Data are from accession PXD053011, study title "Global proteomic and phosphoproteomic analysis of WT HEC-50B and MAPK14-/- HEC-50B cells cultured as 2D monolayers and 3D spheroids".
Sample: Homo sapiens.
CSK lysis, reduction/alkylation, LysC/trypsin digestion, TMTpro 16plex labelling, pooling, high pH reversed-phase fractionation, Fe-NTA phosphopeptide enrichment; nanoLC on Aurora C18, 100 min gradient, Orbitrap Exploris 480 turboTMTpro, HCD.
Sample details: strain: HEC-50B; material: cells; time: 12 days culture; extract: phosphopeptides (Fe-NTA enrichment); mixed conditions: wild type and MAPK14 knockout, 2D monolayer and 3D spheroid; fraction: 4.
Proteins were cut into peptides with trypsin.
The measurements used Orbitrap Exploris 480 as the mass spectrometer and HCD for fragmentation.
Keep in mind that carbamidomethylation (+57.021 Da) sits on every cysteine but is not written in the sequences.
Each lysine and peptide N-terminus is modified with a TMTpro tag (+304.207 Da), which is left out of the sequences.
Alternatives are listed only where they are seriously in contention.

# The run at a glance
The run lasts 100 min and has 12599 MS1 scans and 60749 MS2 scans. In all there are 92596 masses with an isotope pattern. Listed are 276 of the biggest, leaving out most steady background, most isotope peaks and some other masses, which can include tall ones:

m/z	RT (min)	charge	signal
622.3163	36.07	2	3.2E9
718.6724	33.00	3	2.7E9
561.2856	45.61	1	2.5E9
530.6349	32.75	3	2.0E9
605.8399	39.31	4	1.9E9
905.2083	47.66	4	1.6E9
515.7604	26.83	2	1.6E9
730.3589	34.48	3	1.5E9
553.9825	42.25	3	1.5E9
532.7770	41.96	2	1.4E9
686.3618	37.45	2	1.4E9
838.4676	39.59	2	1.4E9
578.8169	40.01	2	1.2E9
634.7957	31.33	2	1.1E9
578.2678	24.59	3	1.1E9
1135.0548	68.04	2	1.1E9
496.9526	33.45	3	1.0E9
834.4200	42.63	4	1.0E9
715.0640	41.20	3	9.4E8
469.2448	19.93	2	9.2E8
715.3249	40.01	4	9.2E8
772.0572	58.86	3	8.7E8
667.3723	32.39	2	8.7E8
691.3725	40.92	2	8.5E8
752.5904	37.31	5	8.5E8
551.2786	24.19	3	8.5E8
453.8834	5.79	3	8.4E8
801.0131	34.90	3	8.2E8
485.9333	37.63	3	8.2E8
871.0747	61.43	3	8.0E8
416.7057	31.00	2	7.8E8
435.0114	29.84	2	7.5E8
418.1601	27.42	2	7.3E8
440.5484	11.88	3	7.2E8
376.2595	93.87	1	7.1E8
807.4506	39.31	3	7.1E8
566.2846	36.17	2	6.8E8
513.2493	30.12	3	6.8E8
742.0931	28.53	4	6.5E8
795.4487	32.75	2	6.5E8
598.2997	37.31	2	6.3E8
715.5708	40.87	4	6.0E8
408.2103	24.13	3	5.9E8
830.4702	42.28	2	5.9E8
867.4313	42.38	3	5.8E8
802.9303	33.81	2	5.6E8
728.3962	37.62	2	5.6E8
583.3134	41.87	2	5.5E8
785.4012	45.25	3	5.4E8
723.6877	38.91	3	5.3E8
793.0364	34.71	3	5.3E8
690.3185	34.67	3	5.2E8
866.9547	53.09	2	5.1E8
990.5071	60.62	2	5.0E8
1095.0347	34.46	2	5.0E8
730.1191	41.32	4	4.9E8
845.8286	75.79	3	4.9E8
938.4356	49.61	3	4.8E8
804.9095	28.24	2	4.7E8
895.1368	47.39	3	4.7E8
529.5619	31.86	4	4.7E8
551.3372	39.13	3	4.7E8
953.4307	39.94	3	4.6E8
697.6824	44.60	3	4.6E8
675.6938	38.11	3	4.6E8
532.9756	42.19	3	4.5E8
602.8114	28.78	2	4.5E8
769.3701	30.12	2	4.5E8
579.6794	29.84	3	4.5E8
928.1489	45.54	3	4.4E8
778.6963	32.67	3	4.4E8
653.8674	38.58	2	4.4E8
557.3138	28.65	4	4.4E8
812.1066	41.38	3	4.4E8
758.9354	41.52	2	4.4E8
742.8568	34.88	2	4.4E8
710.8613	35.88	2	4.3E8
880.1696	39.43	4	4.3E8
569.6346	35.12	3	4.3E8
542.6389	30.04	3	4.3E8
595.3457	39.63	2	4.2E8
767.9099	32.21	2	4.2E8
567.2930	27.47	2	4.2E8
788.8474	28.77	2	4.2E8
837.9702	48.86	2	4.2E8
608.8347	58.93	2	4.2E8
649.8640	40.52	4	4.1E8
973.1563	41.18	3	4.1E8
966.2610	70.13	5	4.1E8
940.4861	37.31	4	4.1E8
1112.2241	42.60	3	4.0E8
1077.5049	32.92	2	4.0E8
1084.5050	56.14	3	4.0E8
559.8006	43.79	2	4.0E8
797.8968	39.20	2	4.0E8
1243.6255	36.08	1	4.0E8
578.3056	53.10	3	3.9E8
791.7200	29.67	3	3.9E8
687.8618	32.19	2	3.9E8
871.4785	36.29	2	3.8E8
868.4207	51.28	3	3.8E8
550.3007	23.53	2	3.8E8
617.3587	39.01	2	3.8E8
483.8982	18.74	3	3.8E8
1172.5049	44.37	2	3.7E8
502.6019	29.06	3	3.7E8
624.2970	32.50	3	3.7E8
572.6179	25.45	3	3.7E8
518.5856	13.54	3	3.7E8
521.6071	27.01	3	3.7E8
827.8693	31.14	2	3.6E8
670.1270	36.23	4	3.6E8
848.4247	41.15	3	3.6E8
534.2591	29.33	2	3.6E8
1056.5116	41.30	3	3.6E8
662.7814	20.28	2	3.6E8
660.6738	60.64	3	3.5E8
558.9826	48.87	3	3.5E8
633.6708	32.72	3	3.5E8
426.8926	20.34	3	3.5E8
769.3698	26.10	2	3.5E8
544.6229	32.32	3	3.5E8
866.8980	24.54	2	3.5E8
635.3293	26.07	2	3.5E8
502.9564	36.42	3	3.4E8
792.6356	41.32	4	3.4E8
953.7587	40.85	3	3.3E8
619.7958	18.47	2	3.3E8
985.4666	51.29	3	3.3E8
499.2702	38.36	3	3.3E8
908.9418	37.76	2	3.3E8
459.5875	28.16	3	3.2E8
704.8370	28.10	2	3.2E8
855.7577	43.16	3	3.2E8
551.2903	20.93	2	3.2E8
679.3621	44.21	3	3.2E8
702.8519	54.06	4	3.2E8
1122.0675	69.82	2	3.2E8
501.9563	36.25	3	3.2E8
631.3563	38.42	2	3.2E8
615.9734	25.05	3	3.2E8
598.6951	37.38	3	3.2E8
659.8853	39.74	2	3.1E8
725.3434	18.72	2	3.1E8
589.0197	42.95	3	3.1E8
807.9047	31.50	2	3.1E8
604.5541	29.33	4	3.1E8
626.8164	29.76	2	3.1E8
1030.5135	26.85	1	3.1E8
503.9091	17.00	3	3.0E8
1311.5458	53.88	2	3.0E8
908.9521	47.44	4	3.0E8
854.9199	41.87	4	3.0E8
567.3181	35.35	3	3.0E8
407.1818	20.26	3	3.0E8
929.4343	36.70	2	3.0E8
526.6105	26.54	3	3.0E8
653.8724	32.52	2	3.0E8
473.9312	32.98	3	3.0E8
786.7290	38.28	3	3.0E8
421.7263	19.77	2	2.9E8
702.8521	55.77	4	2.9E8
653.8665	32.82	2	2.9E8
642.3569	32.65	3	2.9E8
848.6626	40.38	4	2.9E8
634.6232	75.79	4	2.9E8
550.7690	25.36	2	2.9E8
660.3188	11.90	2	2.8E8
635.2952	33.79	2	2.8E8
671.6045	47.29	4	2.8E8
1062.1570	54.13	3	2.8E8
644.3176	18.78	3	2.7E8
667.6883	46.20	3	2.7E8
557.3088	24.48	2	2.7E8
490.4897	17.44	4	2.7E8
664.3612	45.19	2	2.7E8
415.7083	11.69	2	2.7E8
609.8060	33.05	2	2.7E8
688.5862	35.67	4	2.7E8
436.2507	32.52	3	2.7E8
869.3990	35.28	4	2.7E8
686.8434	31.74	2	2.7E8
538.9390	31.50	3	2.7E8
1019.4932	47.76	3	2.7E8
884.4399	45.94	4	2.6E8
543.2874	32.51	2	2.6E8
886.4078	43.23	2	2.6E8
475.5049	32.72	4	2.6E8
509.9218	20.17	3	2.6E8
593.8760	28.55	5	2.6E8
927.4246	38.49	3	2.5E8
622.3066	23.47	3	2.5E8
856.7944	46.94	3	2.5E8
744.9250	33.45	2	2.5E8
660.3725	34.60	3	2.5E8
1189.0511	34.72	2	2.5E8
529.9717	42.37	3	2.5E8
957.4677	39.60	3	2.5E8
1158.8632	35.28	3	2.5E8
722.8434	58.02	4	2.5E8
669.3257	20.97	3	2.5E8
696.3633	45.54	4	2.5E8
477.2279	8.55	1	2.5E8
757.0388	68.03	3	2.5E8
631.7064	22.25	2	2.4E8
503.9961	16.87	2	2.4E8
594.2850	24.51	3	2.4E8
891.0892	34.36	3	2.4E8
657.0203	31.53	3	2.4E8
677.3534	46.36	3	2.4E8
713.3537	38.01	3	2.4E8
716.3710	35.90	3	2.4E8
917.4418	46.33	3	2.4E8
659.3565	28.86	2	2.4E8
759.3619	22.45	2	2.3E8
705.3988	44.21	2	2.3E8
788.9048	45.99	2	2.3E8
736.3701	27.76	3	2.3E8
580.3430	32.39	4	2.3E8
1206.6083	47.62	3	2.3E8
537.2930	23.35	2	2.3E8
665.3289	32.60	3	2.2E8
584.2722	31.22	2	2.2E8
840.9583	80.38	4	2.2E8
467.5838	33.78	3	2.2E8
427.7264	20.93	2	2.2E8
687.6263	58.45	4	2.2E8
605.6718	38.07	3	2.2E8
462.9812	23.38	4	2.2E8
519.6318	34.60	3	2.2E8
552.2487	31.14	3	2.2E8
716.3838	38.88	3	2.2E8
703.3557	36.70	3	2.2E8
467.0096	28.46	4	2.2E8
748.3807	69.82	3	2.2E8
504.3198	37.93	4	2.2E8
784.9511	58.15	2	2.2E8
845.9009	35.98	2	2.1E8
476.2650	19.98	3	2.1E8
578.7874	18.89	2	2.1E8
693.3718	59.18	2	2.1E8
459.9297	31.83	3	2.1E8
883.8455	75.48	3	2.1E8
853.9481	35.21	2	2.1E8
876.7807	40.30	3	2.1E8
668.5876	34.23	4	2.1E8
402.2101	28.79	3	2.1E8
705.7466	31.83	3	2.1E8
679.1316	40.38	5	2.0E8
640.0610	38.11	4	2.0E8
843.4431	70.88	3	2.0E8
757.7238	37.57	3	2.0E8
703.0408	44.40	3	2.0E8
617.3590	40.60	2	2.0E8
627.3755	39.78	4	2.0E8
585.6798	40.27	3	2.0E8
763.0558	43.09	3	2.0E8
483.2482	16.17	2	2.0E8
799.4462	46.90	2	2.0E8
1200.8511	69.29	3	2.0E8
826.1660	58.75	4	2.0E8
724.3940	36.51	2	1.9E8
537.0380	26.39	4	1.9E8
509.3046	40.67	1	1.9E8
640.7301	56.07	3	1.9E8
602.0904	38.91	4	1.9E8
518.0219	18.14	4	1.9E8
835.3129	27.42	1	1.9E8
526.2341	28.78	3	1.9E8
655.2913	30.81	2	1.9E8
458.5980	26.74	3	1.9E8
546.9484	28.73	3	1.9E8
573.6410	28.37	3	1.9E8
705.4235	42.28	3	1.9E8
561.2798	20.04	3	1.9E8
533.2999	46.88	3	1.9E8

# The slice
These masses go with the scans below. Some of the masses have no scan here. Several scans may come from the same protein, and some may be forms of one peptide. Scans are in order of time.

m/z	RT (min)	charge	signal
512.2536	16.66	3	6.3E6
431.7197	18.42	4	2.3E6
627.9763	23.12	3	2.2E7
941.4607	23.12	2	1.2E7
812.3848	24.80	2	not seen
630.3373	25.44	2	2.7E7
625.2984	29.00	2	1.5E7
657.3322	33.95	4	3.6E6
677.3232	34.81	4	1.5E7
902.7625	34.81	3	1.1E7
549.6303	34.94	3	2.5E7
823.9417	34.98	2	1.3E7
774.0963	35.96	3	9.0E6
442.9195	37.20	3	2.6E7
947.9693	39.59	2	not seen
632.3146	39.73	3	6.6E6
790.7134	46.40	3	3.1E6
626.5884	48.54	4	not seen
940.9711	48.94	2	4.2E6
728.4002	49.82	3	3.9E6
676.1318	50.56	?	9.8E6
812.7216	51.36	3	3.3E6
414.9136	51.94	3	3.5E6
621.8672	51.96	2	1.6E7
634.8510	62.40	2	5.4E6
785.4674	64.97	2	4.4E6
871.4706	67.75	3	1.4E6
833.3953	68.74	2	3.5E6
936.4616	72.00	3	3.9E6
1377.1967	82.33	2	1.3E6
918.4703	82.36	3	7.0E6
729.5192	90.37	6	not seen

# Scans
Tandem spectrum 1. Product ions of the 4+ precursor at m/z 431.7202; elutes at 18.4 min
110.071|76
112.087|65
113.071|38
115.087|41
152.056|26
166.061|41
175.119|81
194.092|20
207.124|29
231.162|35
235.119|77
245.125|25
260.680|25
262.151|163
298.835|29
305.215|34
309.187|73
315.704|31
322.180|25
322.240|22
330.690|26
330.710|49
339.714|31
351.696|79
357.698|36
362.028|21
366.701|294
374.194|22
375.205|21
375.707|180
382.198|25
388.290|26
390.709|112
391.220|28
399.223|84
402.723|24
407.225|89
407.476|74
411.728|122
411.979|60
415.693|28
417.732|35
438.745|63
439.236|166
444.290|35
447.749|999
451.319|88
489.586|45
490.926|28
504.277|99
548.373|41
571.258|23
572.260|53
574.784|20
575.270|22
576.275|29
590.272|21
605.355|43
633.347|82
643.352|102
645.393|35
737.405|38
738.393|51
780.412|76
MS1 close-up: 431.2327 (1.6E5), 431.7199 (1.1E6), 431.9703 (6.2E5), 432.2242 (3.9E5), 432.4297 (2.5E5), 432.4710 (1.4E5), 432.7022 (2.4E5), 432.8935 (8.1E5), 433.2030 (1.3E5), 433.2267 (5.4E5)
Annotated peaks: y(1) (175.12) | y(2) (262.15) | y(4) (504.28) | y(5)++ (330.69) | y(6)++ (399.22) | y(7)++ (447.75) | y(7)+++ (298.84) | b(1)++ (231.16) | b(4)++ (415.69) | y(2)-NH3 (245.13) | y(5)-NH3 (643.35) | y(5)-NH3++ (322.18) | y(6)-NH3 (780.41) | y(6)-NH3++ (390.71) | y(7)-H2O++ (438.75) | y(7)-NH3++ (439.24) | b(3)-H3PO4++ (309.19) | b(4)-H3PO4++ (366.70) | p-H3PO4++++ (407.23) | int PH-CO (207.12) | int PH (235.12) | int PHR (391.22) | int PHRLE (633.35) | H immonium (110.07) | R-NH3 immonium (112.09) | whole tag (305.22) | p-H3PO4++++ iso1 (407.48)
Ranking: {"RS[Phospho]SDPHRLESR": "55%", "RSS[Phospho]DPHRLESR": "45%"}
The peaks do not settle the modification site.
From: Zinc finger protein 318 (ZNF318, Q5VUA4)

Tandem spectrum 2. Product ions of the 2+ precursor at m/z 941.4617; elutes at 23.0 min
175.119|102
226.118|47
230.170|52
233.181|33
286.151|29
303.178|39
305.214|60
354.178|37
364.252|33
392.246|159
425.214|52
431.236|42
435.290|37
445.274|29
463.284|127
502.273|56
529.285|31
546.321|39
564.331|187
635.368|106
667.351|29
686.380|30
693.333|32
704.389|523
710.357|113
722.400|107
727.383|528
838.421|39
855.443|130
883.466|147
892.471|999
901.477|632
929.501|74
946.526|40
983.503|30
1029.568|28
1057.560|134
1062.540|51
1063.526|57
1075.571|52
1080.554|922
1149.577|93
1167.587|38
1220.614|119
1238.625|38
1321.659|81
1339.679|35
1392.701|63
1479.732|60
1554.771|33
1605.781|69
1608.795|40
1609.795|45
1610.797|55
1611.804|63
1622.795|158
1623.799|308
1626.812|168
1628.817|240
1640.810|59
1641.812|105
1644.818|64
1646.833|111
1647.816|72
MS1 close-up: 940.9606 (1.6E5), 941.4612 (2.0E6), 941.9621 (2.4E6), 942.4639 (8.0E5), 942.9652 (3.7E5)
Annotated peaks: y(1) (175.12) | y(2) (303.18) | y(3) (431.24) | y(4) (502.27) | y(6) (727.38) | y(7) (855.44) | y(8) (983.50) | y(9) (1080.55) | b(1) (392.25) | b(2) (463.28) | b(3) (564.33) | b(4) (635.37) | y(2)-NH3 (286.15) | y(6)-NH3 (710.36) | y(7)-NH3 (838.42) | y(9)-NH3 (1063.53) | y(10)-H3PO4 (1149.58) | y(11)-H3PO4 (1220.61) | y(12)-H3PO4 (1321.66) | y(13)-H3PO4 (1392.70) | b(2)-H2O (445.27) | b(3)-H2O (546.32) | b(5)-H3PO4 (704.39) | b(7)-H3PO4 (929.50) | b(8)-H3PO4 (1057.56) | a(1) (364.25) | a(2) (435.29) | p-H3PO4++ (892.47) | int PQ (226.12) | int PQQ (354.18) | int QPQA (425.21) | whole tag (305.21)
Ranking: {"SATAS[Phospho]PQQPQAQQR": "99%"}
From: Isoform 4 of Sorbin and SH3 domain-containing protein 1 (SORBS1, Q9BX66-4) (or a close relative)

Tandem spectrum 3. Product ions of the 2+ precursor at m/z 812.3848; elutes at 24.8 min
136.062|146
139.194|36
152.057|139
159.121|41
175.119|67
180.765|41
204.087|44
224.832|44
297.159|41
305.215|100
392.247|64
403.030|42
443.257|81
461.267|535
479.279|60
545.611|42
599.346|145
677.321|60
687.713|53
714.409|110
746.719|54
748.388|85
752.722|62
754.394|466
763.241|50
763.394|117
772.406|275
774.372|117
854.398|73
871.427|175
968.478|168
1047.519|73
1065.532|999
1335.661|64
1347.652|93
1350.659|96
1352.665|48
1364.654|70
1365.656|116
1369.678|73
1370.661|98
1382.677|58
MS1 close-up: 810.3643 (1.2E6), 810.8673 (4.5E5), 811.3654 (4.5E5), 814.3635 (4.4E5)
Annotated peaks: y(1) (175.12) | y(7) (677.32) | y(8) (774.37) | y(9) (871.43) | y(10) (968.48) | y(11) (1065.53) | b(1) (392.25) | y(9)-NH3 (854.40) | y(11)-H2O (1047.52) | b(2)-H3PO4 (461.27) | p-H3PO4++ (763.39) | whole tag (305.22)
Ranking: {"SS[Phospho]PPPPPSGSSSR": "90%"}
From: Zinc finger protein 318 (ZNF318, Q5VUA4)

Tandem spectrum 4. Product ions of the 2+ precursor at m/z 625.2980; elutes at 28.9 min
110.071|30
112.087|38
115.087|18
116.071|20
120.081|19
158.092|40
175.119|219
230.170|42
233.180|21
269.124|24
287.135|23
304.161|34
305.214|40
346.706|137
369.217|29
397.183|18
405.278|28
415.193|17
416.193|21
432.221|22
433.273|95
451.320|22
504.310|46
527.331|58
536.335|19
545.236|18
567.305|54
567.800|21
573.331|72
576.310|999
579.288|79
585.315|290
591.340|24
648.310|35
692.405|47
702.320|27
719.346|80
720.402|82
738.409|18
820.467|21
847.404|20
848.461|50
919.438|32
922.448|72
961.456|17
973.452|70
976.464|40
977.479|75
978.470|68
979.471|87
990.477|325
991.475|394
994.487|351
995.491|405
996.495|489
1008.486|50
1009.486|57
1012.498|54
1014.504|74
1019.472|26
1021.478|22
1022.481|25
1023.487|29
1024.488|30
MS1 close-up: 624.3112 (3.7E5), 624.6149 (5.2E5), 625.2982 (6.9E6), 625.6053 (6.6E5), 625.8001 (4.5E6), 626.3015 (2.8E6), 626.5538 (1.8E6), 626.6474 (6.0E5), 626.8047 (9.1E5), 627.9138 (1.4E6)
Annotated peaks: y(1) (175.12) | y(2) (304.16) | y(3) (432.22) | y(4) (579.29) | b(1) (433.27) | b(2) (504.31) | y(1)-NH3 (158.09) | y(2)-NH3 (287.14) | y(3)-NH3 (415.19) | y(5)-H3PO4 (648.31) | y(6)-H3PO4 (719.35) | b(3)-H3PO4 (573.33) | b(4)-H3PO4 (720.40) | b(5)-H3PO4 (848.46) | a(1) (405.28) | p-H3PO4++ (576.31) | R-NH3 immonium (112.09) | F immonium (120.08) | whole tag (305.21)
Ranking: {"QAS[Phospho]FQER": "99%"}
From: Glutamate receptor-interacting protein 1 (GRIP1, Q9Y3R0)

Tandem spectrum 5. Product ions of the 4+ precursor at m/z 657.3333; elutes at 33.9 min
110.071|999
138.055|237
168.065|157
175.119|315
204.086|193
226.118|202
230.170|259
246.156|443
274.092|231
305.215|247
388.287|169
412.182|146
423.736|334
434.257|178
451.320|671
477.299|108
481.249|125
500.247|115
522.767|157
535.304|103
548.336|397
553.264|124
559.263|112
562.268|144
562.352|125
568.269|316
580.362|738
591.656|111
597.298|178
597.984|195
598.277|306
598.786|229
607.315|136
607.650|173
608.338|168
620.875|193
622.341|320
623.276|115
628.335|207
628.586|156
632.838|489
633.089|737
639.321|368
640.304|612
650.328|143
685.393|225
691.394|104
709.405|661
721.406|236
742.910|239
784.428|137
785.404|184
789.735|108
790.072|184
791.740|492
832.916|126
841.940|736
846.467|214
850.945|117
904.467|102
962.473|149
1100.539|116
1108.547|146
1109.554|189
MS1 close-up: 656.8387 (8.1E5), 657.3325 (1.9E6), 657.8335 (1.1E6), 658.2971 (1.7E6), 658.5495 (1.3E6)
Annotated peaks: y(1) (451.32) | y(2) (580.36) | y(3) (709.41) | y(4) (846.47) | y(4)++ (423.74) | y(5)++ (481.25) | b(1) (434.26) | b(2) (535.30) | b(3) (622.34) | b(4) (721.41) | b(6)++ (620.88) | b(7)++ (685.39) | b(8)++ (742.91) | y(2)-H2O (562.35) | y(3)-H2O (691.39) | y(6)-H3PO4++ (522.77) | y(10)-H3PO4++ (904.47) | b(9)-H3PO4++ (784.43) | b(10)-H3PO4++ (841.94) | p-H3PO4++++ (632.84) | H immonium (110.07) | whole tag (305.22) | p-H3PO4++++ iso1 (633.09)
Ranking: {"ETSVSKEDT[Phospho]DHEEK": "98%"}
From: PC4 and SFRS1-interacting protein (PSIP1, O75475)

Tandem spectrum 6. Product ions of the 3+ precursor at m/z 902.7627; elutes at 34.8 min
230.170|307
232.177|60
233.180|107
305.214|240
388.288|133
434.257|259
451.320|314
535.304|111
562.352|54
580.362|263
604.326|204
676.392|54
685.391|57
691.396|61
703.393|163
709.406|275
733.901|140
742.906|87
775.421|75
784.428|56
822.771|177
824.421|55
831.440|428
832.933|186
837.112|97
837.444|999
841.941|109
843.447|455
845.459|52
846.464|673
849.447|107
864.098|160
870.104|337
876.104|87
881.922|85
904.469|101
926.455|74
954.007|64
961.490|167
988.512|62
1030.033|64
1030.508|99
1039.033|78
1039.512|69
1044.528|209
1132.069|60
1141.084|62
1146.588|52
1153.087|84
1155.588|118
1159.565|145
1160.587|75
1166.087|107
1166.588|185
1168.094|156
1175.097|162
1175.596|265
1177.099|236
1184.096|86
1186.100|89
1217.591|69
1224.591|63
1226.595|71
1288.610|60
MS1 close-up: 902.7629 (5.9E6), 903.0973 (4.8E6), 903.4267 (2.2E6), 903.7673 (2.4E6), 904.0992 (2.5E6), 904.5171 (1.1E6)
Against scan 5, the neutral mass is about 79.96 Da heavier. Recurring here: that scan's b(1), b(2), y(1), y(2), y(3) and y(4).
Annotated peaks: y(1) (451.32) | y(2) (580.36) | y(3) (709.41) | y(4) (846.46) | y(5) (961.49) | b(1) (434.26) | b(2) (535.30) | y(2)-H2O (562.35) | y(3)-H2O (691.40) | y(6)-H3PO4 (1044.53) | y(7)-H3PO4 (1159.57) | y(10)-H3PO4++ (904.47) | y(11)-H3PO4++ (954.01) | b(3)-H3PO4 (604.33) | b(4)-H3PO4 (703.39) | b(7)-H3PO4++ (676.39) | b(8)-H3PO4++ (733.90) | b(10)-H3PO4++ (881.92) | p-H3PO4+++ (870.10) | whole tag (305.21)
Ranking: {"ETS[Phospho]VSKEDT[Phospho]DHEEK": "95%"}
From: PC4 and SFRS1-interacting protein (PSIP1, O75475)

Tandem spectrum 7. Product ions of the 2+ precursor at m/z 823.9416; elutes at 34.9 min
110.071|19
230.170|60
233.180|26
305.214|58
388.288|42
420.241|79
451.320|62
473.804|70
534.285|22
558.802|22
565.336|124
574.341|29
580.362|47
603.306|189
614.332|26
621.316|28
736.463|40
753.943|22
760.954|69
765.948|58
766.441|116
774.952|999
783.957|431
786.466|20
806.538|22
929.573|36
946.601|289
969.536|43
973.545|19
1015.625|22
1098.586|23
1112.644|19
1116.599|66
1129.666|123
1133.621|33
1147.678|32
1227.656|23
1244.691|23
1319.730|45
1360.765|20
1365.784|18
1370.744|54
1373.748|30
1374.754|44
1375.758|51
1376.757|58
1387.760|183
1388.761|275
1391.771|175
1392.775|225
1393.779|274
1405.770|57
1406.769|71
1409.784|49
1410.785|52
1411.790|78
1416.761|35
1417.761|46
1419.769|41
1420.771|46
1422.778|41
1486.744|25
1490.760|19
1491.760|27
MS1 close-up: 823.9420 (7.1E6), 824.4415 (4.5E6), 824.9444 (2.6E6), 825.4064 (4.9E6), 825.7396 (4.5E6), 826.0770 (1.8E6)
Annotated peaks: y(1) (451.32) | y(2) (580.36) | y(3) (736.46) | y(5) (946.60) | y(5)++ (473.80) | b(1) (420.24) | b(2) (534.29) | y(5)-NH3 (929.57) | y(6)-H3PO4 (1015.63) | y(7)-H3PO4 (1129.67) | y(7)-H3PO4++ (565.34) | b(3)-H3PO4 (603.31) | b(6)-H3PO4 (969.54) | b(7)-H3PO4 (1098.59) | p-H3PO4++ (774.95) | whole tag (305.21)
Ranking: {"DNS[Phospho]PLREK": "99%"}
From: Zinc finger protein 318 (ZNF318, Q5VUA4)

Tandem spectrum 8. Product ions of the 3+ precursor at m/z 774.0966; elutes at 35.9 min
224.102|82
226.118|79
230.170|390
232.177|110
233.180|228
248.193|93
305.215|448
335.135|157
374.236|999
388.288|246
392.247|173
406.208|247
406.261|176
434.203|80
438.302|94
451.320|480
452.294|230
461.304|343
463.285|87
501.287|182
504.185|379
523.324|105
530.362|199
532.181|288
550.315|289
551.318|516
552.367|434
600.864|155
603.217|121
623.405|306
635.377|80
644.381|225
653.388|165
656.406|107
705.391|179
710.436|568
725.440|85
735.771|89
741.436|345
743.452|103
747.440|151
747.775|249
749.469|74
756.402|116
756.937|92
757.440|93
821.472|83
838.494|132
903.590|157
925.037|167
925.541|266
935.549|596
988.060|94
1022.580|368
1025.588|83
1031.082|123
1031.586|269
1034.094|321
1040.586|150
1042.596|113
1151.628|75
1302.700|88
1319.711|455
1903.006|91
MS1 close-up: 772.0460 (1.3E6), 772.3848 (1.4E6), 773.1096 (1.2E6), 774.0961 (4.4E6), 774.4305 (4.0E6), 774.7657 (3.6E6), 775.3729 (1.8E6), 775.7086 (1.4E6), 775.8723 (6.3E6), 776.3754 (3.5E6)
Annotated peaks: y(1) (451.32) | y(2) (552.37) | y(3) (623.41) | y(4) (710.44) | y(5) (838.49) | y(6) (935.55) | y(7) (1022.58) | y(8) (1151.63) | y(10) (1319.71) | y(12)++ (925.04) | b(3)++ (501.29) | y(5)-NH3 (821.47) | b(3)-H3PO4 (903.59) | b(3)-H3PO4++ (452.29) | b(6)-H3PO4++ (600.86) | b(7)-H3PO4++ (644.38) | b(9)-H3PO4++ (756.94) | p-H3PO4+++ (741.44) | whole tag (305.22) | b(9)-H3PO4++ iso1 (757.44) | y(12)++ iso1 (925.54)
Ranking: {"S[Phospho]PKPAESPQSATK": "99%"}
From: Zinc finger protein 318 (ZNF318, Q5VUA4)

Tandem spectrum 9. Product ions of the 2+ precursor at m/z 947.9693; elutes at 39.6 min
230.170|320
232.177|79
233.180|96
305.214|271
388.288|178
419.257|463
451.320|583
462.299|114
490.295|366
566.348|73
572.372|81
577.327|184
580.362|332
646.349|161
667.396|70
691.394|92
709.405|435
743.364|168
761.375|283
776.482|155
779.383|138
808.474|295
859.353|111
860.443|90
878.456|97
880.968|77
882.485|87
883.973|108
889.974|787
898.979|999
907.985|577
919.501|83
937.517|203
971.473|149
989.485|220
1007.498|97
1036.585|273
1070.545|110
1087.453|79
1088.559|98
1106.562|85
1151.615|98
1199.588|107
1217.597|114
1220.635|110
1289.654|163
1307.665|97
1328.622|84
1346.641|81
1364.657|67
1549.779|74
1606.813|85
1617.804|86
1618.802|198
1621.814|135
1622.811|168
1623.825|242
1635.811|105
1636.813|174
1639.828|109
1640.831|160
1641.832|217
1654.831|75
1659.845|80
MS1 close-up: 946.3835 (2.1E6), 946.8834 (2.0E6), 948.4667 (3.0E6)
Annotated peaks: y(1) (451.32) | y(2) (580.36) | y(3) (709.41) | y(4) (808.47) | y(5) (937.52) | y(6) (1036.59) | y(7) (1151.62) | b(1) (419.26) | b(2) (490.30) | b(3) (577.33) | b(5) (859.35) | b(7) (1087.45) | y(3)-H2O (691.39) | y(5)-H2O (919.50) | y(8)-H3PO4 (1220.64) | y(9)-H3PO4 (1307.67) | b(4)-H3PO4 (646.35) | b(5)-H3PO4 (761.38) | b(6)-H3PO4 (860.44) | b(7)-H3PO4 (989.49) | b(8)-H3PO4 (1088.56) | b(9)-H3PO4 (1217.60) | b(10)-H3PO4 (1346.64) | a(2) (462.30) | p-H3PO4++ (898.98) | whole tag (305.21)
Ranking: {"NASS[Phospho]DVEVEEK": "99%"}
From: PC4 and SFRS1-interacting protein (PSIP1, O75475)

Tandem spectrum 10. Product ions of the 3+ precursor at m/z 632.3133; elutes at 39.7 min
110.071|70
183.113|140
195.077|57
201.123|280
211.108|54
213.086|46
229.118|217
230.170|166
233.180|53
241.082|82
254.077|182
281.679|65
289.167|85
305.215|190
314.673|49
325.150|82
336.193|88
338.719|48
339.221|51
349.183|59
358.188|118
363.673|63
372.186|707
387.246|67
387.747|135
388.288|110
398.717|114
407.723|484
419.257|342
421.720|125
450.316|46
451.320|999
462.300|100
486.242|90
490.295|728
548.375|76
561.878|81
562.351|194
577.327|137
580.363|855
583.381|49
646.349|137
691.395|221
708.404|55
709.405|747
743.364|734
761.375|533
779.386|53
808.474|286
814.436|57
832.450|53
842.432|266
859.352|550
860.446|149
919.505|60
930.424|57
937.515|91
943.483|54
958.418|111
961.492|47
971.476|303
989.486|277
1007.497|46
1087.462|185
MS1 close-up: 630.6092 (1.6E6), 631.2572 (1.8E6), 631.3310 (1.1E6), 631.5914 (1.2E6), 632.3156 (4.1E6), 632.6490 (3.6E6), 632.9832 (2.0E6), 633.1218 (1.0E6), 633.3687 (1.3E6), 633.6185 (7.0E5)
Same neutral mass as scan 9, at another charge and at about the same time. Recurring here: that scan's b(3), b(5), b(7), y(1), y(2), y(3), y(4) and y(5).
Annotated peaks: y(1) (451.32) | y(2) (580.36) | y(3) (709.41) | y(4) (808.47) | y(5) (937.52) | b(1) (419.26) | b(2) (490.30) | b(3) (577.33) | b(5) (859.35) | b(6) (958.42) | b(7) (1087.46) | y(2)-H2O (562.35) | y(2)-H2O++ (281.68) | y(3)-H2O (691.40) | y(5)-H2O (919.51) | b(4)-H3PO4 (646.35) | b(5)-H3PO4 (761.38) | b(6)-H3PO4 (860.45) | b(7)-H3PO4 (989.49) | a(2) (462.30) | a(6) (930.42) | int VE-CO (201.12) | int VE-H2O (211.11) | int VE (229.12) | whole tag (305.22)
Ranking: {"NASS[Phospho]DVEVEEK": "98%"}
From: PC4 and SFRS1-interacting protein (PSIP1, O75475)

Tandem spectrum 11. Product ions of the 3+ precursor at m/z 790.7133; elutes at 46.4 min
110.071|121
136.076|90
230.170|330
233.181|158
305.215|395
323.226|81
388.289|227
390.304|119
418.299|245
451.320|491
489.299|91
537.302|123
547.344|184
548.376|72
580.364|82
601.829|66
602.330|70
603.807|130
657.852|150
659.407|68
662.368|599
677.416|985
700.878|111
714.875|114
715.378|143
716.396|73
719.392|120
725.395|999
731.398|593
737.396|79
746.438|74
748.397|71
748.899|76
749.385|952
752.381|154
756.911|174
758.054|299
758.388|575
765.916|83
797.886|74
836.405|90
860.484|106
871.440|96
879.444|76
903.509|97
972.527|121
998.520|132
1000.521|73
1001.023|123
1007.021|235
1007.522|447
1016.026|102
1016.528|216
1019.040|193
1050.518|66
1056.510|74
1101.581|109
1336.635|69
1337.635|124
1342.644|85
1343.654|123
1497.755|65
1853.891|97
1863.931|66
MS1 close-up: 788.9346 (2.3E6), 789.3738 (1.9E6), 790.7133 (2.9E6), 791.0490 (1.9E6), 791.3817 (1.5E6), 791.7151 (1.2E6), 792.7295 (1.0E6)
Annotated peaks: y(1) (451.32) | y(2) (580.36) | y(3) (677.42) | b(1) (418.30) | b(2) (547.34) | b(3) (662.37) | b(5) (903.51) | y(3)-H2O (659.41) | y(4)-H3PO4 (746.44) | y(5)-H3PO4 (860.48) | y(7)-H3PO4++ (537.30) | y(8)-H3PO4++ (601.83) | b(6)-H3PO4 (972.53) | b(7)-H3PO4 (1101.58) | b(9)-H3PO4++ (657.85) | b(10)-H3PO4++ (714.88) | a(1) (390.30) | p-H3PO4+++ (758.05) | whole tag (305.22) | y(8)-H3PO4++ iso1 (602.33) | b(10)-H3PO4++ iso1 (715.38) | p-H3PO4+++ iso1 (758.39)
Ranking: {"LEDQLS[Phospho]EGRNS[Phospho]PEK": "99%"}
From: Zinc finger protein 318 (ZNF318, Q5VUA4)

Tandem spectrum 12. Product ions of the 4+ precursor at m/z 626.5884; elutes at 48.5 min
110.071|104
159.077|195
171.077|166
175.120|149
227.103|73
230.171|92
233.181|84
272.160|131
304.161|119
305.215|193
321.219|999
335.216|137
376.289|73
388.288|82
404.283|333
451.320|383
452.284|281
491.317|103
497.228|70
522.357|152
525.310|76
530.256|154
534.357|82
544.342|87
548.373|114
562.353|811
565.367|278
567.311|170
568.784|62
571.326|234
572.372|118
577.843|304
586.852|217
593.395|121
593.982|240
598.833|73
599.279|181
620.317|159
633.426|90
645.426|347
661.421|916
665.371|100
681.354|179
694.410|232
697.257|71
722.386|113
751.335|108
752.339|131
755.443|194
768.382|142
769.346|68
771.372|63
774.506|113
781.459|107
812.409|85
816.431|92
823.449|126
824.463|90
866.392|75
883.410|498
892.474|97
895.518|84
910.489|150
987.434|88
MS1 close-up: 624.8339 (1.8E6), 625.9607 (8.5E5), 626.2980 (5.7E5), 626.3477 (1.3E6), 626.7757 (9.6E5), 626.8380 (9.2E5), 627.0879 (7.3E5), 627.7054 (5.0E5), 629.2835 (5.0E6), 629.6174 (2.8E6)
Annotated peaks: y(1) (451.32) | y(2) (548.37) | y(3) (645.43) | y(7)++ (620.32) | y(10)++ (771.37) | b(1) (404.28) | b(2) (491.32) | b(3) (562.35) | b(4) (661.42) | b(5) (774.51) | y(7)-H3PO4++ (571.33) | y(9)-H3PO4++ (665.37) | y(10)-H3PO4++ (722.39) | y(12)-H3PO4++ (816.43) | b(3)-H2O (544.34) | a(1) (376.29) | a(3) (534.36) | a(4) (633.43) | whole tag (305.22)
Ranking: {"VSAVISTNSTPCRT[Phospho]PPK": "98%"}
From: Rho GTPase-activating protein 31 (ARHGAP31, Q2M1Z3)

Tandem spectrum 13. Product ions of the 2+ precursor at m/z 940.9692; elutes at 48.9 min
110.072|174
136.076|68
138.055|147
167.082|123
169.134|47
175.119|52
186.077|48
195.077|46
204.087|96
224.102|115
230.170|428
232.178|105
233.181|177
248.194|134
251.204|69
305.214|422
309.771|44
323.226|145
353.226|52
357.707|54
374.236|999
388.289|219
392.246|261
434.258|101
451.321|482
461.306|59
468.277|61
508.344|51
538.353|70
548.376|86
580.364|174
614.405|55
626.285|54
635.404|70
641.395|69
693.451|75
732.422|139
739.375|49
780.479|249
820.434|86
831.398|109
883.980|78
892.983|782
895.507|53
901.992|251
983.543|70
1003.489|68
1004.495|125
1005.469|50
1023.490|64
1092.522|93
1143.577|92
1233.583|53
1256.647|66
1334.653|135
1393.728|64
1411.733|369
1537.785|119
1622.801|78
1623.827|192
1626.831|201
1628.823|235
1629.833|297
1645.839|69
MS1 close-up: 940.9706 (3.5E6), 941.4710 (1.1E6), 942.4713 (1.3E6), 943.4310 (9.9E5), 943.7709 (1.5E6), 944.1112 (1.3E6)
Annotated peaks: y(1) (451.32) | y(2) (580.36) | y(3) (693.45) | y(4) (780.48) | y(5) (895.51) | b(3) (626.29) | b(4) (739.38) | b(4)-H3PO4 (641.40) | b(7)-H3PO4 (1003.49) | whole tag (305.21)
Ranking: {"S[Phospho]PGLCSDSLEK": "90%"}
From: Zinc finger protein 318 (ZNF318, Q5VUA4)

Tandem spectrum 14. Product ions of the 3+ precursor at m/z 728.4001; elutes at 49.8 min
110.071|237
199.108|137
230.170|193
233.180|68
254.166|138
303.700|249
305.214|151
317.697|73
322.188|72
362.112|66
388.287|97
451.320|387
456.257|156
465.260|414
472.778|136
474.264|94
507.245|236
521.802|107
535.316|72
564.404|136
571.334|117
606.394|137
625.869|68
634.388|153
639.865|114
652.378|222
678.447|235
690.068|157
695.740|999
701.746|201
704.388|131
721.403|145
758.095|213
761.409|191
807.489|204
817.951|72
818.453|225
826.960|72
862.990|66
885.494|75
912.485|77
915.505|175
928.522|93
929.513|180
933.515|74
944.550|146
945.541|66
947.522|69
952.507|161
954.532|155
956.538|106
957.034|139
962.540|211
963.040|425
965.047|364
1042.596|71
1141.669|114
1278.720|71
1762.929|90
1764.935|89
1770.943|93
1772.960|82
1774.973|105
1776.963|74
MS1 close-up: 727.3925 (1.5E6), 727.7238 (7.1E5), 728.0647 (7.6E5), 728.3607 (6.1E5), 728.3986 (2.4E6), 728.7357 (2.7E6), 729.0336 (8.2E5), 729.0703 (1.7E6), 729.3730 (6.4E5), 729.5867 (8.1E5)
Annotated peaks: y(1) (451.32) | y(2) (564.40) | y(3) (678.45) | y(4) (807.49) | y(5) (944.55) | y(5)++ (472.78) | y(12) (1764.94) | b(6)-H3PO4 (929.51) | b(6)-H3PO4++ (465.26) | b(7)-H3PO4 (1042.60) | b(7)-H3PO4++ (521.80) | b(8)-H3PO4 (1141.67) | b(8)-H3PO4++ (571.33) | b(9)-H3PO4 (1278.72) | b(9)-H3PO4++ (639.87) | b(10)-H3PO4++ (704.39) | b(11)-H3PO4++ (761.41) | b(12)-H3PO4++ (817.95) | p-H3PO4+++ (695.74) | H immonium (110.07) | whole tag (305.21)
Ranking: {"NGS[Phospho]RLDIVHENLK": "99%"}
From: Cyclin-dependent kinase 17 (CDK17, Q00537)

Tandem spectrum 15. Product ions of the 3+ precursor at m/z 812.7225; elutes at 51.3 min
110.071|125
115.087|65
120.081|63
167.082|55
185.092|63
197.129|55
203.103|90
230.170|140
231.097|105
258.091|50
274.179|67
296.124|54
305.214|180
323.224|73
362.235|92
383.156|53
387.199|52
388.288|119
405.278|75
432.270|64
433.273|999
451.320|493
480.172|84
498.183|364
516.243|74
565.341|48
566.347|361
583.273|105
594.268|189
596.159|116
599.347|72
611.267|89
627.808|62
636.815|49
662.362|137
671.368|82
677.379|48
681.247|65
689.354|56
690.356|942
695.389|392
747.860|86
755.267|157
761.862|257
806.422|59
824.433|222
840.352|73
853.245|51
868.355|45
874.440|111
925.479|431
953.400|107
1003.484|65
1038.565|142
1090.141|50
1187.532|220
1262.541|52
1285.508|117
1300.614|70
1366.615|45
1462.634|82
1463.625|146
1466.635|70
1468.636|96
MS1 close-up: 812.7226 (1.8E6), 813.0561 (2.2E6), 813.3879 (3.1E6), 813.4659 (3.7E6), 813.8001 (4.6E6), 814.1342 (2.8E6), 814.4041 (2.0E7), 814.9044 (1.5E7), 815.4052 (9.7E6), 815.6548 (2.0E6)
Annotated peaks: y(1) (451.32) | y(2) (566.35) | y(3) (695.39) | y(4) (824.43) | y(5) (925.48) | y(6) (1038.57) | b(1) (433.27) | b(3) (690.36) | b(5) (874.44) | b(6) (1003.48) | b(8) (1285.51) | y(3)-H2O (677.38) | y(4)-H2O (806.42) | b(8)-H3PO4 (1187.53) | b(9)-H3PO4 (1300.61) | a(1) (405.28) | a(3) (662.36) | int PS-H2O (167.08) | int PS (185.09) | int TE-CO (203.10) | int TE (231.10) | int PC (258.09) | int PSES[Phospho]D (596.16) | whole tag (305.21)
Ranking: {"QPCPSES[Phospho]DIITEEDK": "98%"}
From: PC4 and SFRS1-interacting protein (PSIP1, O75475)

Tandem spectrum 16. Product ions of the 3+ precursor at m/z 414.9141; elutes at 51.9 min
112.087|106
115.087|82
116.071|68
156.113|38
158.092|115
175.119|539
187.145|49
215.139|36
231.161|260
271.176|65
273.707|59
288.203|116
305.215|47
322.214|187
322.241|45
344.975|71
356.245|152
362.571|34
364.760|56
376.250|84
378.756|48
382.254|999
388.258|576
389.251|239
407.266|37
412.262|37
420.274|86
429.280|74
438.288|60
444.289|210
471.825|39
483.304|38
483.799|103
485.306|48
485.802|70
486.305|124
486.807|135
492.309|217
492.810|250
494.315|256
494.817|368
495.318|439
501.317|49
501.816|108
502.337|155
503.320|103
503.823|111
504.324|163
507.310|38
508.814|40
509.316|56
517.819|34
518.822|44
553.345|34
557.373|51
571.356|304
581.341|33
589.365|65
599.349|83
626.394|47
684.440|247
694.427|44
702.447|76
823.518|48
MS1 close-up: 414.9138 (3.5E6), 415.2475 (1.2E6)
Annotated peaks: y(1) (175.12) | y(2) (288.20) | y(3) (389.25) | y(4) (502.34) | b(1)++ (231.16) | y(1)-NH3 (158.09) | y(2)-NH3 (271.18) | y(4)-NH3 (485.31) | y(5)-H3PO4 (571.36) | y(6)-H3PO4 (684.44) | b(2)-NH3 (557.37) | b(3)-H3PO4++ (322.21) | b(4)-H3PO4++ (378.76) | b(5)-H3PO4++ (429.28) | p-H3PO4+++ (382.25) | int LT-CO (187.15) | int LT (215.14) | R-NH3 immonium (112.09) | whole tag (305.22)
Ranking: {"RLS[Phospho]LTLR": "99%"}
From: Cyclin-dependent kinase 17 (CDK17, Q00537)

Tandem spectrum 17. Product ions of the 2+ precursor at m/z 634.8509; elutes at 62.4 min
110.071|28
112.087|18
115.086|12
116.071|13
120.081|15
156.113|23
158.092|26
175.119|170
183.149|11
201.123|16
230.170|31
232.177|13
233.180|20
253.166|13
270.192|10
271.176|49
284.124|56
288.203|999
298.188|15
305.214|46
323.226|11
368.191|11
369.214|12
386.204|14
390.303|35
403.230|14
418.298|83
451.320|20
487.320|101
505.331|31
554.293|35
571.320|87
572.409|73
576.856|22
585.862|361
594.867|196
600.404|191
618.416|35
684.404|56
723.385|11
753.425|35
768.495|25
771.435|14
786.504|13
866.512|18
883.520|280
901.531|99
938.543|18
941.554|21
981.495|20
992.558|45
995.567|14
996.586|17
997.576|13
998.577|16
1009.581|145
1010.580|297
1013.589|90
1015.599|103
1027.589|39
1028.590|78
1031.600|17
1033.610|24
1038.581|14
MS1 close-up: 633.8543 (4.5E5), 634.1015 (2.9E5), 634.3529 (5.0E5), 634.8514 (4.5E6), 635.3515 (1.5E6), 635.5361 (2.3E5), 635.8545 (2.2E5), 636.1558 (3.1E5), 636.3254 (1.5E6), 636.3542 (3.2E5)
Annotated peaks: y(1) (175.12) | y(2) (288.20) | y(3) (403.23) | y(5) (571.32) | y(6) (684.40) | b(1) (418.30) | b(6) (981.50) | y(1)-NH3 (158.09) | y(2)-H2O (270.19) | y(2)-NH3 (271.18) | y(3)-NH3 (386.20) | y(5)-NH3 (554.29) | y(7)-H3PO4 (753.43) | b(2)-H3PO4 (487.32) | b(3)-H3PO4 (600.40) | b(5)-H3PO4 (768.50) | b(6)-H3PO4 (883.52) | a(1) (390.30) | p-H3PO4++ (585.86) | int PAD (284.12) | R-NH3 immonium (112.09) | whole tag (305.21)
Ranking: {"LS[Phospho]LPADIR": "99%"}
From: Cyclin-dependent kinase 17 (CDK17, Q00537) (or a close relative)

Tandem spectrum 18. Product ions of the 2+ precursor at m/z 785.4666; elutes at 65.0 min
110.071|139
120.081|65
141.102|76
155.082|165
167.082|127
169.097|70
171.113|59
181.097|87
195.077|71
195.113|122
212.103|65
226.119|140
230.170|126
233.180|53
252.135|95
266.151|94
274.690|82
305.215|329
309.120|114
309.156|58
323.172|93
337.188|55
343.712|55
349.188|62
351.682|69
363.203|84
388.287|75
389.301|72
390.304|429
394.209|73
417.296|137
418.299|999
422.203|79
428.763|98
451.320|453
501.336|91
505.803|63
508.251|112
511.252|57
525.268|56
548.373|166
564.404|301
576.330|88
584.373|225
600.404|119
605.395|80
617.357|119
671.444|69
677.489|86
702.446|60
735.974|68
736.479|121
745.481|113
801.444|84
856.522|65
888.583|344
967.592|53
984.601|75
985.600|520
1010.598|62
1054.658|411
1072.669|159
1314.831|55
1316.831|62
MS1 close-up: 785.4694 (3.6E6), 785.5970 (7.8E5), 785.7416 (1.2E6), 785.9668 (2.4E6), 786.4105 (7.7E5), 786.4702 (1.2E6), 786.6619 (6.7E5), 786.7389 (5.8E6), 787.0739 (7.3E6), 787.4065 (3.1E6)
Annotated peaks: y(1) (451.32) | y(2) (564.40) | y(3) (677.49) | y(5) (888.58) | b(1) (418.30) | y(7)-H3PO4 (1054.66) | b(3)-H3PO4 (584.37) | a(1) (390.30) | p-H3PO4++ (736.48) | whole tag (305.22)
Ranking: {"IPS[Phospho]PNILK": "99%"}
From: Zinc finger protein 318 (ZNF318, Q5VUA4)

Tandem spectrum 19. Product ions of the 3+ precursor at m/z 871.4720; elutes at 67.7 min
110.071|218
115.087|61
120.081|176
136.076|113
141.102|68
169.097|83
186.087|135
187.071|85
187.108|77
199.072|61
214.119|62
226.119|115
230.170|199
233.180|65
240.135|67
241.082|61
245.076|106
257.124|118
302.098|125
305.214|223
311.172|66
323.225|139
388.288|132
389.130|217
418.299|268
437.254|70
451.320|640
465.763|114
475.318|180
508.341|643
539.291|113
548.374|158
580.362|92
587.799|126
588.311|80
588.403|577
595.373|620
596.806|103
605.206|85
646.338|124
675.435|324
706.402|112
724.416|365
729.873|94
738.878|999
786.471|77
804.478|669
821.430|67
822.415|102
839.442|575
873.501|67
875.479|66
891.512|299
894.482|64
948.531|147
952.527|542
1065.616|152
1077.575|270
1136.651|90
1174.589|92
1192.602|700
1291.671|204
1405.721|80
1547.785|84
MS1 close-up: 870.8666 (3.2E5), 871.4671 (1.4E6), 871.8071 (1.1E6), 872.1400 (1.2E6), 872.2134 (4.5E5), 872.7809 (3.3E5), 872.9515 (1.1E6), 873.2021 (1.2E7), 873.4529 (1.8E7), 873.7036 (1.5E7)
Annotated peaks: y(1) (451.32) | y(2) (508.34) | y(3) (595.37) | y(4) (724.42) | y(5) (839.44) | y(6) (952.53) | y(7) (1065.62) | y(8) (1136.65) | b(1) (418.30) | b(2) (475.32) | b(3) (588.40) | b(4) (675.44) | b(5) (804.48) | b(6) (891.51) | b(7) (948.53) | b(8) (1077.58) | b(9) (1192.60) | b(10) (1291.67) | b(11) (1405.72) | b(13) (1547.79) | y(4)-H2O (706.40) | y(5)-H2O (821.43) | y(5)-NH3 (822.42) | b(5)-H2O (786.47) | b(6)-H2O (873.50) | b(9)-H2O (1174.59) | int NA (186.09) | int GE (187.07) | int VN (214.12) | int ED (245.08) | int NAA (257.12) | int GED (302.10) | int SGED (389.13) | whole tag (305.21)
Ranking: {"LGLSESGEDVNAAILDESGK": "99%"}
From: Protein disulfide-isomerase A4 (PDIA4, P13667)

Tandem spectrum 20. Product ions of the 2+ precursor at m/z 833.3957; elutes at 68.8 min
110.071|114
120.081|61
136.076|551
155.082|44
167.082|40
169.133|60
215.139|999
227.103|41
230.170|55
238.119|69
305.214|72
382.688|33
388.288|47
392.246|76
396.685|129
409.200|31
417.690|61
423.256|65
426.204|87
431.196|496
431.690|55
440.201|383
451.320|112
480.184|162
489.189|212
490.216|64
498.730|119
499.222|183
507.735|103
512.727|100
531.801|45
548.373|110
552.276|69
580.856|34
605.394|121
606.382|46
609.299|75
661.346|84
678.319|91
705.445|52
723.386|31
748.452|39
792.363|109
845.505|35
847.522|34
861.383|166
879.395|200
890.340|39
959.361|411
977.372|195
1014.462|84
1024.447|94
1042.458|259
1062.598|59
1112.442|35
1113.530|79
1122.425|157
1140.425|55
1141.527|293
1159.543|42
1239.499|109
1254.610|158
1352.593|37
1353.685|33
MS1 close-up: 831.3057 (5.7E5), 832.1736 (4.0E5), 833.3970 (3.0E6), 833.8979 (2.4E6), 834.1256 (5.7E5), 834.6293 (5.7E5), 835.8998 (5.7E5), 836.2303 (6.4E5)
Annotated peaks: y(2) (215.14) | b(1) (392.25) | b(2) (552.28) | b(3) (609.30) | b(5) (890.34) | b(6) (977.37) | b(7) (1140.43) | b(8) (1239.50) | b(9) (1352.59) | b(4)-H3PO4 (678.32) | b(5)-H3PO4 (792.36) | b(6)-H3PO4 (879.40) | b(6)-H2O (959.36) | b(7)-H3PO4 (1042.46) | b(7)-H2O (1122.43) | b(8)-H3PO4 (1141.53) | b(9)-H3PO4 (1254.61) | b(10)-H3PO4 (1353.69) | a(7) (1112.44) | Y immonium (136.08) | whole tag (305.21)
Ranking: {"SCGS[Phospho]NSYVLVPV": "99%"}
From: Fractalkine (CX3CL1, P78423)

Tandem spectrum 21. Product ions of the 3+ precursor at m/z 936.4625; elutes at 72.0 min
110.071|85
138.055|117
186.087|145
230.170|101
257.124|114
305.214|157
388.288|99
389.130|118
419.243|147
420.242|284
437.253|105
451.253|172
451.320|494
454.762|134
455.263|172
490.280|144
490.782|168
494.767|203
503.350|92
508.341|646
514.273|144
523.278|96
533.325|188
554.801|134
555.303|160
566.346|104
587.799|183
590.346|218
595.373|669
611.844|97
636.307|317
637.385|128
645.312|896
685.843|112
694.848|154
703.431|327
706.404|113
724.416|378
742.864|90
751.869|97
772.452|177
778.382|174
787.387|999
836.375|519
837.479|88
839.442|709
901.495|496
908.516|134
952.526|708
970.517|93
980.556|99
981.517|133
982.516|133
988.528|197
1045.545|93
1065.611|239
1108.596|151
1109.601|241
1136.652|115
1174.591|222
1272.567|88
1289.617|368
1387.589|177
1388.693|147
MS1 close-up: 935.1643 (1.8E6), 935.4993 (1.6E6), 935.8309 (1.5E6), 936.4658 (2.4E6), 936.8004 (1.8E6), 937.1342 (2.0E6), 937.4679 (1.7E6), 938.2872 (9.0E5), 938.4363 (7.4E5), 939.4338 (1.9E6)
Against scan 19, this peptide measures about 194.97 Da heavier. The peaks in common include scan 19's y(1), y(2), y(3), y(4), y(5), y(6), y(7) and y(8). Moved by the same mass: that scan's b(8) to 1272.57 (b(9) here), b(9) to 1387.59 (b(10) here).
Annotated peaks: y(1) (451.32) | y(2) (508.34) | y(3) (595.37) | y(4) (724.42) | y(5) (839.44) | y(6) (952.53) | y(7) (1065.61) | y(8) (1136.65) | b(1) (420.24) | b(2) (533.33) | b(3) (590.35) | b(4) (703.43) | b(9) (1272.57) | b(10) (1387.59) | y(4)-H2O (706.40) | b(5)-H3PO4 (772.45) | b(6)-H3PO4 (901.50) | b(7)-H3PO4 (988.53) | b(8)-H3PO4 (1045.55) | b(9)-H3PO4 (1174.59) | b(10)-H3PO4 (1289.62) | b(11)-H3PO4 (1388.69) | int NA (186.09) | int NAA (257.12) | int SGED (389.13) | whole tag (305.21)
Ranking: {"DLGLS[Phospho]ESGEDVNAAILDESGK": "98%"}
From: Protein disulfide-isomerase A4 (PDIA4, P13667)
Looks chimeric with: VVYGGGAAEISCALAVSQEADK (3+), giving b(2) (503.35) | y(2) (566.35) | y(3) (637.39) | b(6) (837.48) | b(7) (908.52) | y(6) (981.52) | b(9) (1108.60)

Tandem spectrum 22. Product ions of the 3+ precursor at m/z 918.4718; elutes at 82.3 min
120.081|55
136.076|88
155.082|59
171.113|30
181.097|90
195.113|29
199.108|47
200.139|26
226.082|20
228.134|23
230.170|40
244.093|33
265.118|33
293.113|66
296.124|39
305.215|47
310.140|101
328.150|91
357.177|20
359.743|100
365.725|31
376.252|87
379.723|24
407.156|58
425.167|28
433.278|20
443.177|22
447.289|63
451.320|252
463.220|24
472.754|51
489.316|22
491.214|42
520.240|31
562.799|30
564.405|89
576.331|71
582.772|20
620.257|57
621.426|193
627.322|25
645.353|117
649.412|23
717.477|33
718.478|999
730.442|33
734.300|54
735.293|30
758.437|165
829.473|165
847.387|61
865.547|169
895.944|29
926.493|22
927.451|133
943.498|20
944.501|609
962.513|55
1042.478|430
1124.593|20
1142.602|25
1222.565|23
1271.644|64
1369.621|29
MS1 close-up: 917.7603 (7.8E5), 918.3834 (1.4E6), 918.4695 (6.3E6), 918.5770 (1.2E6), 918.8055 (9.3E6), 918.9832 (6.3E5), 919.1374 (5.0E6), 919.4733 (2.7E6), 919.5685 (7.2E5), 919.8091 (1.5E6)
Annotated peaks: y(1) (451.32) | y(2) (564.41) | y(3) (621.43) | y(4) (718.48) | y(4)++ (359.74) | y(5) (865.55) | y(5)++ (433.28) | b(1) (376.25) | b(2) (447.29) | b(3) (576.33) | b(6) (927.45) | b(7) (1042.48) | b(10) (1369.62) | b(4)-H3PO4 (645.35) | b(5)-H3PO4 (758.44) | b(6)-H3PO4 (829.47) | b(7)-H3PO4 (944.50) | b(9)-H3PO4 (1142.60) | b(9)-H2O (1222.57) | b(10)-H3PO4 (1271.64) | int PG (155.08) | int GL (171.11) | int PT-H2O (181.10) | int PT (199.11) | int NL-CO (200.14) | int EN-H2O (226.08) | int NL (228.13) | int EN (244.09) | int EY-CO (265.12) | int EY (293.11) | int PTE-H2O (310.14) | int PTE (328.15) | int ENL (357.18) | int YEN (407.16) | int DPTE (443.18) | int PTEY (491.21) | int YENL (520.24) | int PTEYE (620.26) | int PTEYEN (734.30) | F immonium (120.08) | Y immonium (136.08) | whole tag (305.22)
Ranking: {"AAES[Phospho]LADPTEYENLFPGLK": "99%"}
From: Coatomer subunit beta' (COPB2, P35606)

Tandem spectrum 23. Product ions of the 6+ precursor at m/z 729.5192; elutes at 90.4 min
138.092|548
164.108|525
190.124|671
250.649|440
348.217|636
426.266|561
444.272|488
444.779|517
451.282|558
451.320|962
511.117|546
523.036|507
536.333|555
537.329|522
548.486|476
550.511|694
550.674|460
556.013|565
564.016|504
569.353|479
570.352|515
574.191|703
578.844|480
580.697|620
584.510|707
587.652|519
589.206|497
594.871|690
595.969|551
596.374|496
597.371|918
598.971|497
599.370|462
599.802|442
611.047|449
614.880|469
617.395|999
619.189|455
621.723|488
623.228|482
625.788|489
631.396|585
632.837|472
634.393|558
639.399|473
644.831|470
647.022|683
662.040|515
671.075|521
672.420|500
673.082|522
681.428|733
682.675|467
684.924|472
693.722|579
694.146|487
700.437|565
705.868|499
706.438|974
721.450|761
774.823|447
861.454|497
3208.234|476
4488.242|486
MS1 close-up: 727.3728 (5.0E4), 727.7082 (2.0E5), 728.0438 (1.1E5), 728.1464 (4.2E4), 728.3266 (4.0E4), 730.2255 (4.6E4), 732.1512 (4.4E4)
Annotated peaks: no assignments
Ranking: no confident match

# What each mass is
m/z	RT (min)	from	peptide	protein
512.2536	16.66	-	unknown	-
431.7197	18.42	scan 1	RS[Phospho]SDPHRLESR (site uncertain)	ZNF318
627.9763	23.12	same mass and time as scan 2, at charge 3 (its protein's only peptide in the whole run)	SATAS[Phospho]PQQPQAQQR	SORBS1 (or a close relative) (rests on one peptide)
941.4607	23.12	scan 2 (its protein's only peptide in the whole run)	SATAS[Phospho]PQQPQAQQR	SORBS1 (or a close relative) (rests on one peptide)
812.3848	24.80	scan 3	SS[Phospho]PPPPPSGSSSR	ZNF318
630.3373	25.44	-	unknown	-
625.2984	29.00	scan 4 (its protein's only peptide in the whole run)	QAS[Phospho]FQER	GRIP1 (rests on one peptide)
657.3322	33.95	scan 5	ETSVSKEDT[Phospho]DHEEK	PSIP1
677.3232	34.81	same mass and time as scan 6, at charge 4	ETS[Phospho]VSKEDT[Phospho]DHEEK	PSIP1
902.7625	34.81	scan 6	ETS[Phospho]VSKEDT[Phospho]DHEEK	PSIP1
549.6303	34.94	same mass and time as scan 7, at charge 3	DNS[Phospho]PLREK	ZNF318
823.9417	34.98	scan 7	DNS[Phospho]PLREK	ZNF318
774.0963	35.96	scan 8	S[Phospho]PKPAESPQSATK	ZNF318
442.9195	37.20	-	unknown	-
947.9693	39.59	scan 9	NASS[Phospho]DVEVEEK	PSIP1
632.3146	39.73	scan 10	NASS[Phospho]DVEVEEK	PSIP1
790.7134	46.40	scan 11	LEDQLS[Phospho]EGRNS[Phospho]PEK	ZNF318
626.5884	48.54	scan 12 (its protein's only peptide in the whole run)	VSAVISTNSTPCRT[Phospho]PPK	ARHGAP31 (rests on one peptide)
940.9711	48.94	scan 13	S[Phospho]PGLCSDSLEK	ZNF318
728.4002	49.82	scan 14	NGS[Phospho]RLDIVHENLK	CDK17
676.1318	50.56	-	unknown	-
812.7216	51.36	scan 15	QPCPSES[Phospho]DIITEEDK	PSIP1
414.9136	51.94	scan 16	RLS[Phospho]LTLR	CDK17
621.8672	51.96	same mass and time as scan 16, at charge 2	RLS[Phospho]LTLR	CDK17
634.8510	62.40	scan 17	LS[Phospho]LPADIR	CDK17 (or a close relative)
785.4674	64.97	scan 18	IPS[Phospho]PNILK	ZNF318
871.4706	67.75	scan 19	LGLSESGEDVNAAILDESGK	PDIA4
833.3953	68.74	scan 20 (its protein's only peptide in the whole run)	SCGS[Phospho]NSYVLVPV	CX3CL1 (rests on one peptide)
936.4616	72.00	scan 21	DLGLS[Phospho]ESGEDVNAAILDESGK	PDIA4
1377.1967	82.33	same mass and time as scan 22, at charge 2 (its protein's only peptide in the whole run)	AAES[Phospho]LADPTEYENLFPGLK	COPB2 (rests on one peptide)
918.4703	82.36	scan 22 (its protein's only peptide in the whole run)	AAES[Phospho]LADPTEYENLFPGLK	COPB2 (rests on one peptide)
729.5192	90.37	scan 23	unknown	-

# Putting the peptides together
- Scans 1, 3, 7, 8, 11, 13 and 18: 7 peptides of Zinc finger protein 318 (ZNF318, Q5VUA4). These scans cover residues 39-51, 136-146, 462-469, 669-679, 1037-1049, 1233-1246 and 2099-2106 of its 2279 residues.
- Scans 5, 6, 9, 10 and 15: 3 peptides of PC4 and SFRS1-interacting protein (PSIP1, O75475). These scans cover residues 103-127 and 202-216 of its 530 residues.
- Scans 14, 16 and 17: 3 peptides of Cyclin-dependent kinase 17 (CDK17, Q00537). These scans cover residues 7-13, 90-102 and 145-152 of its 523 residues. 1 of the peptides could also come from a close relative.
- Scans 19 and 21: 2 peptides of Protein disulfide-isomerase A4 (PDIA4, P13667). These scans cover residues 464-484 of its 645 residues.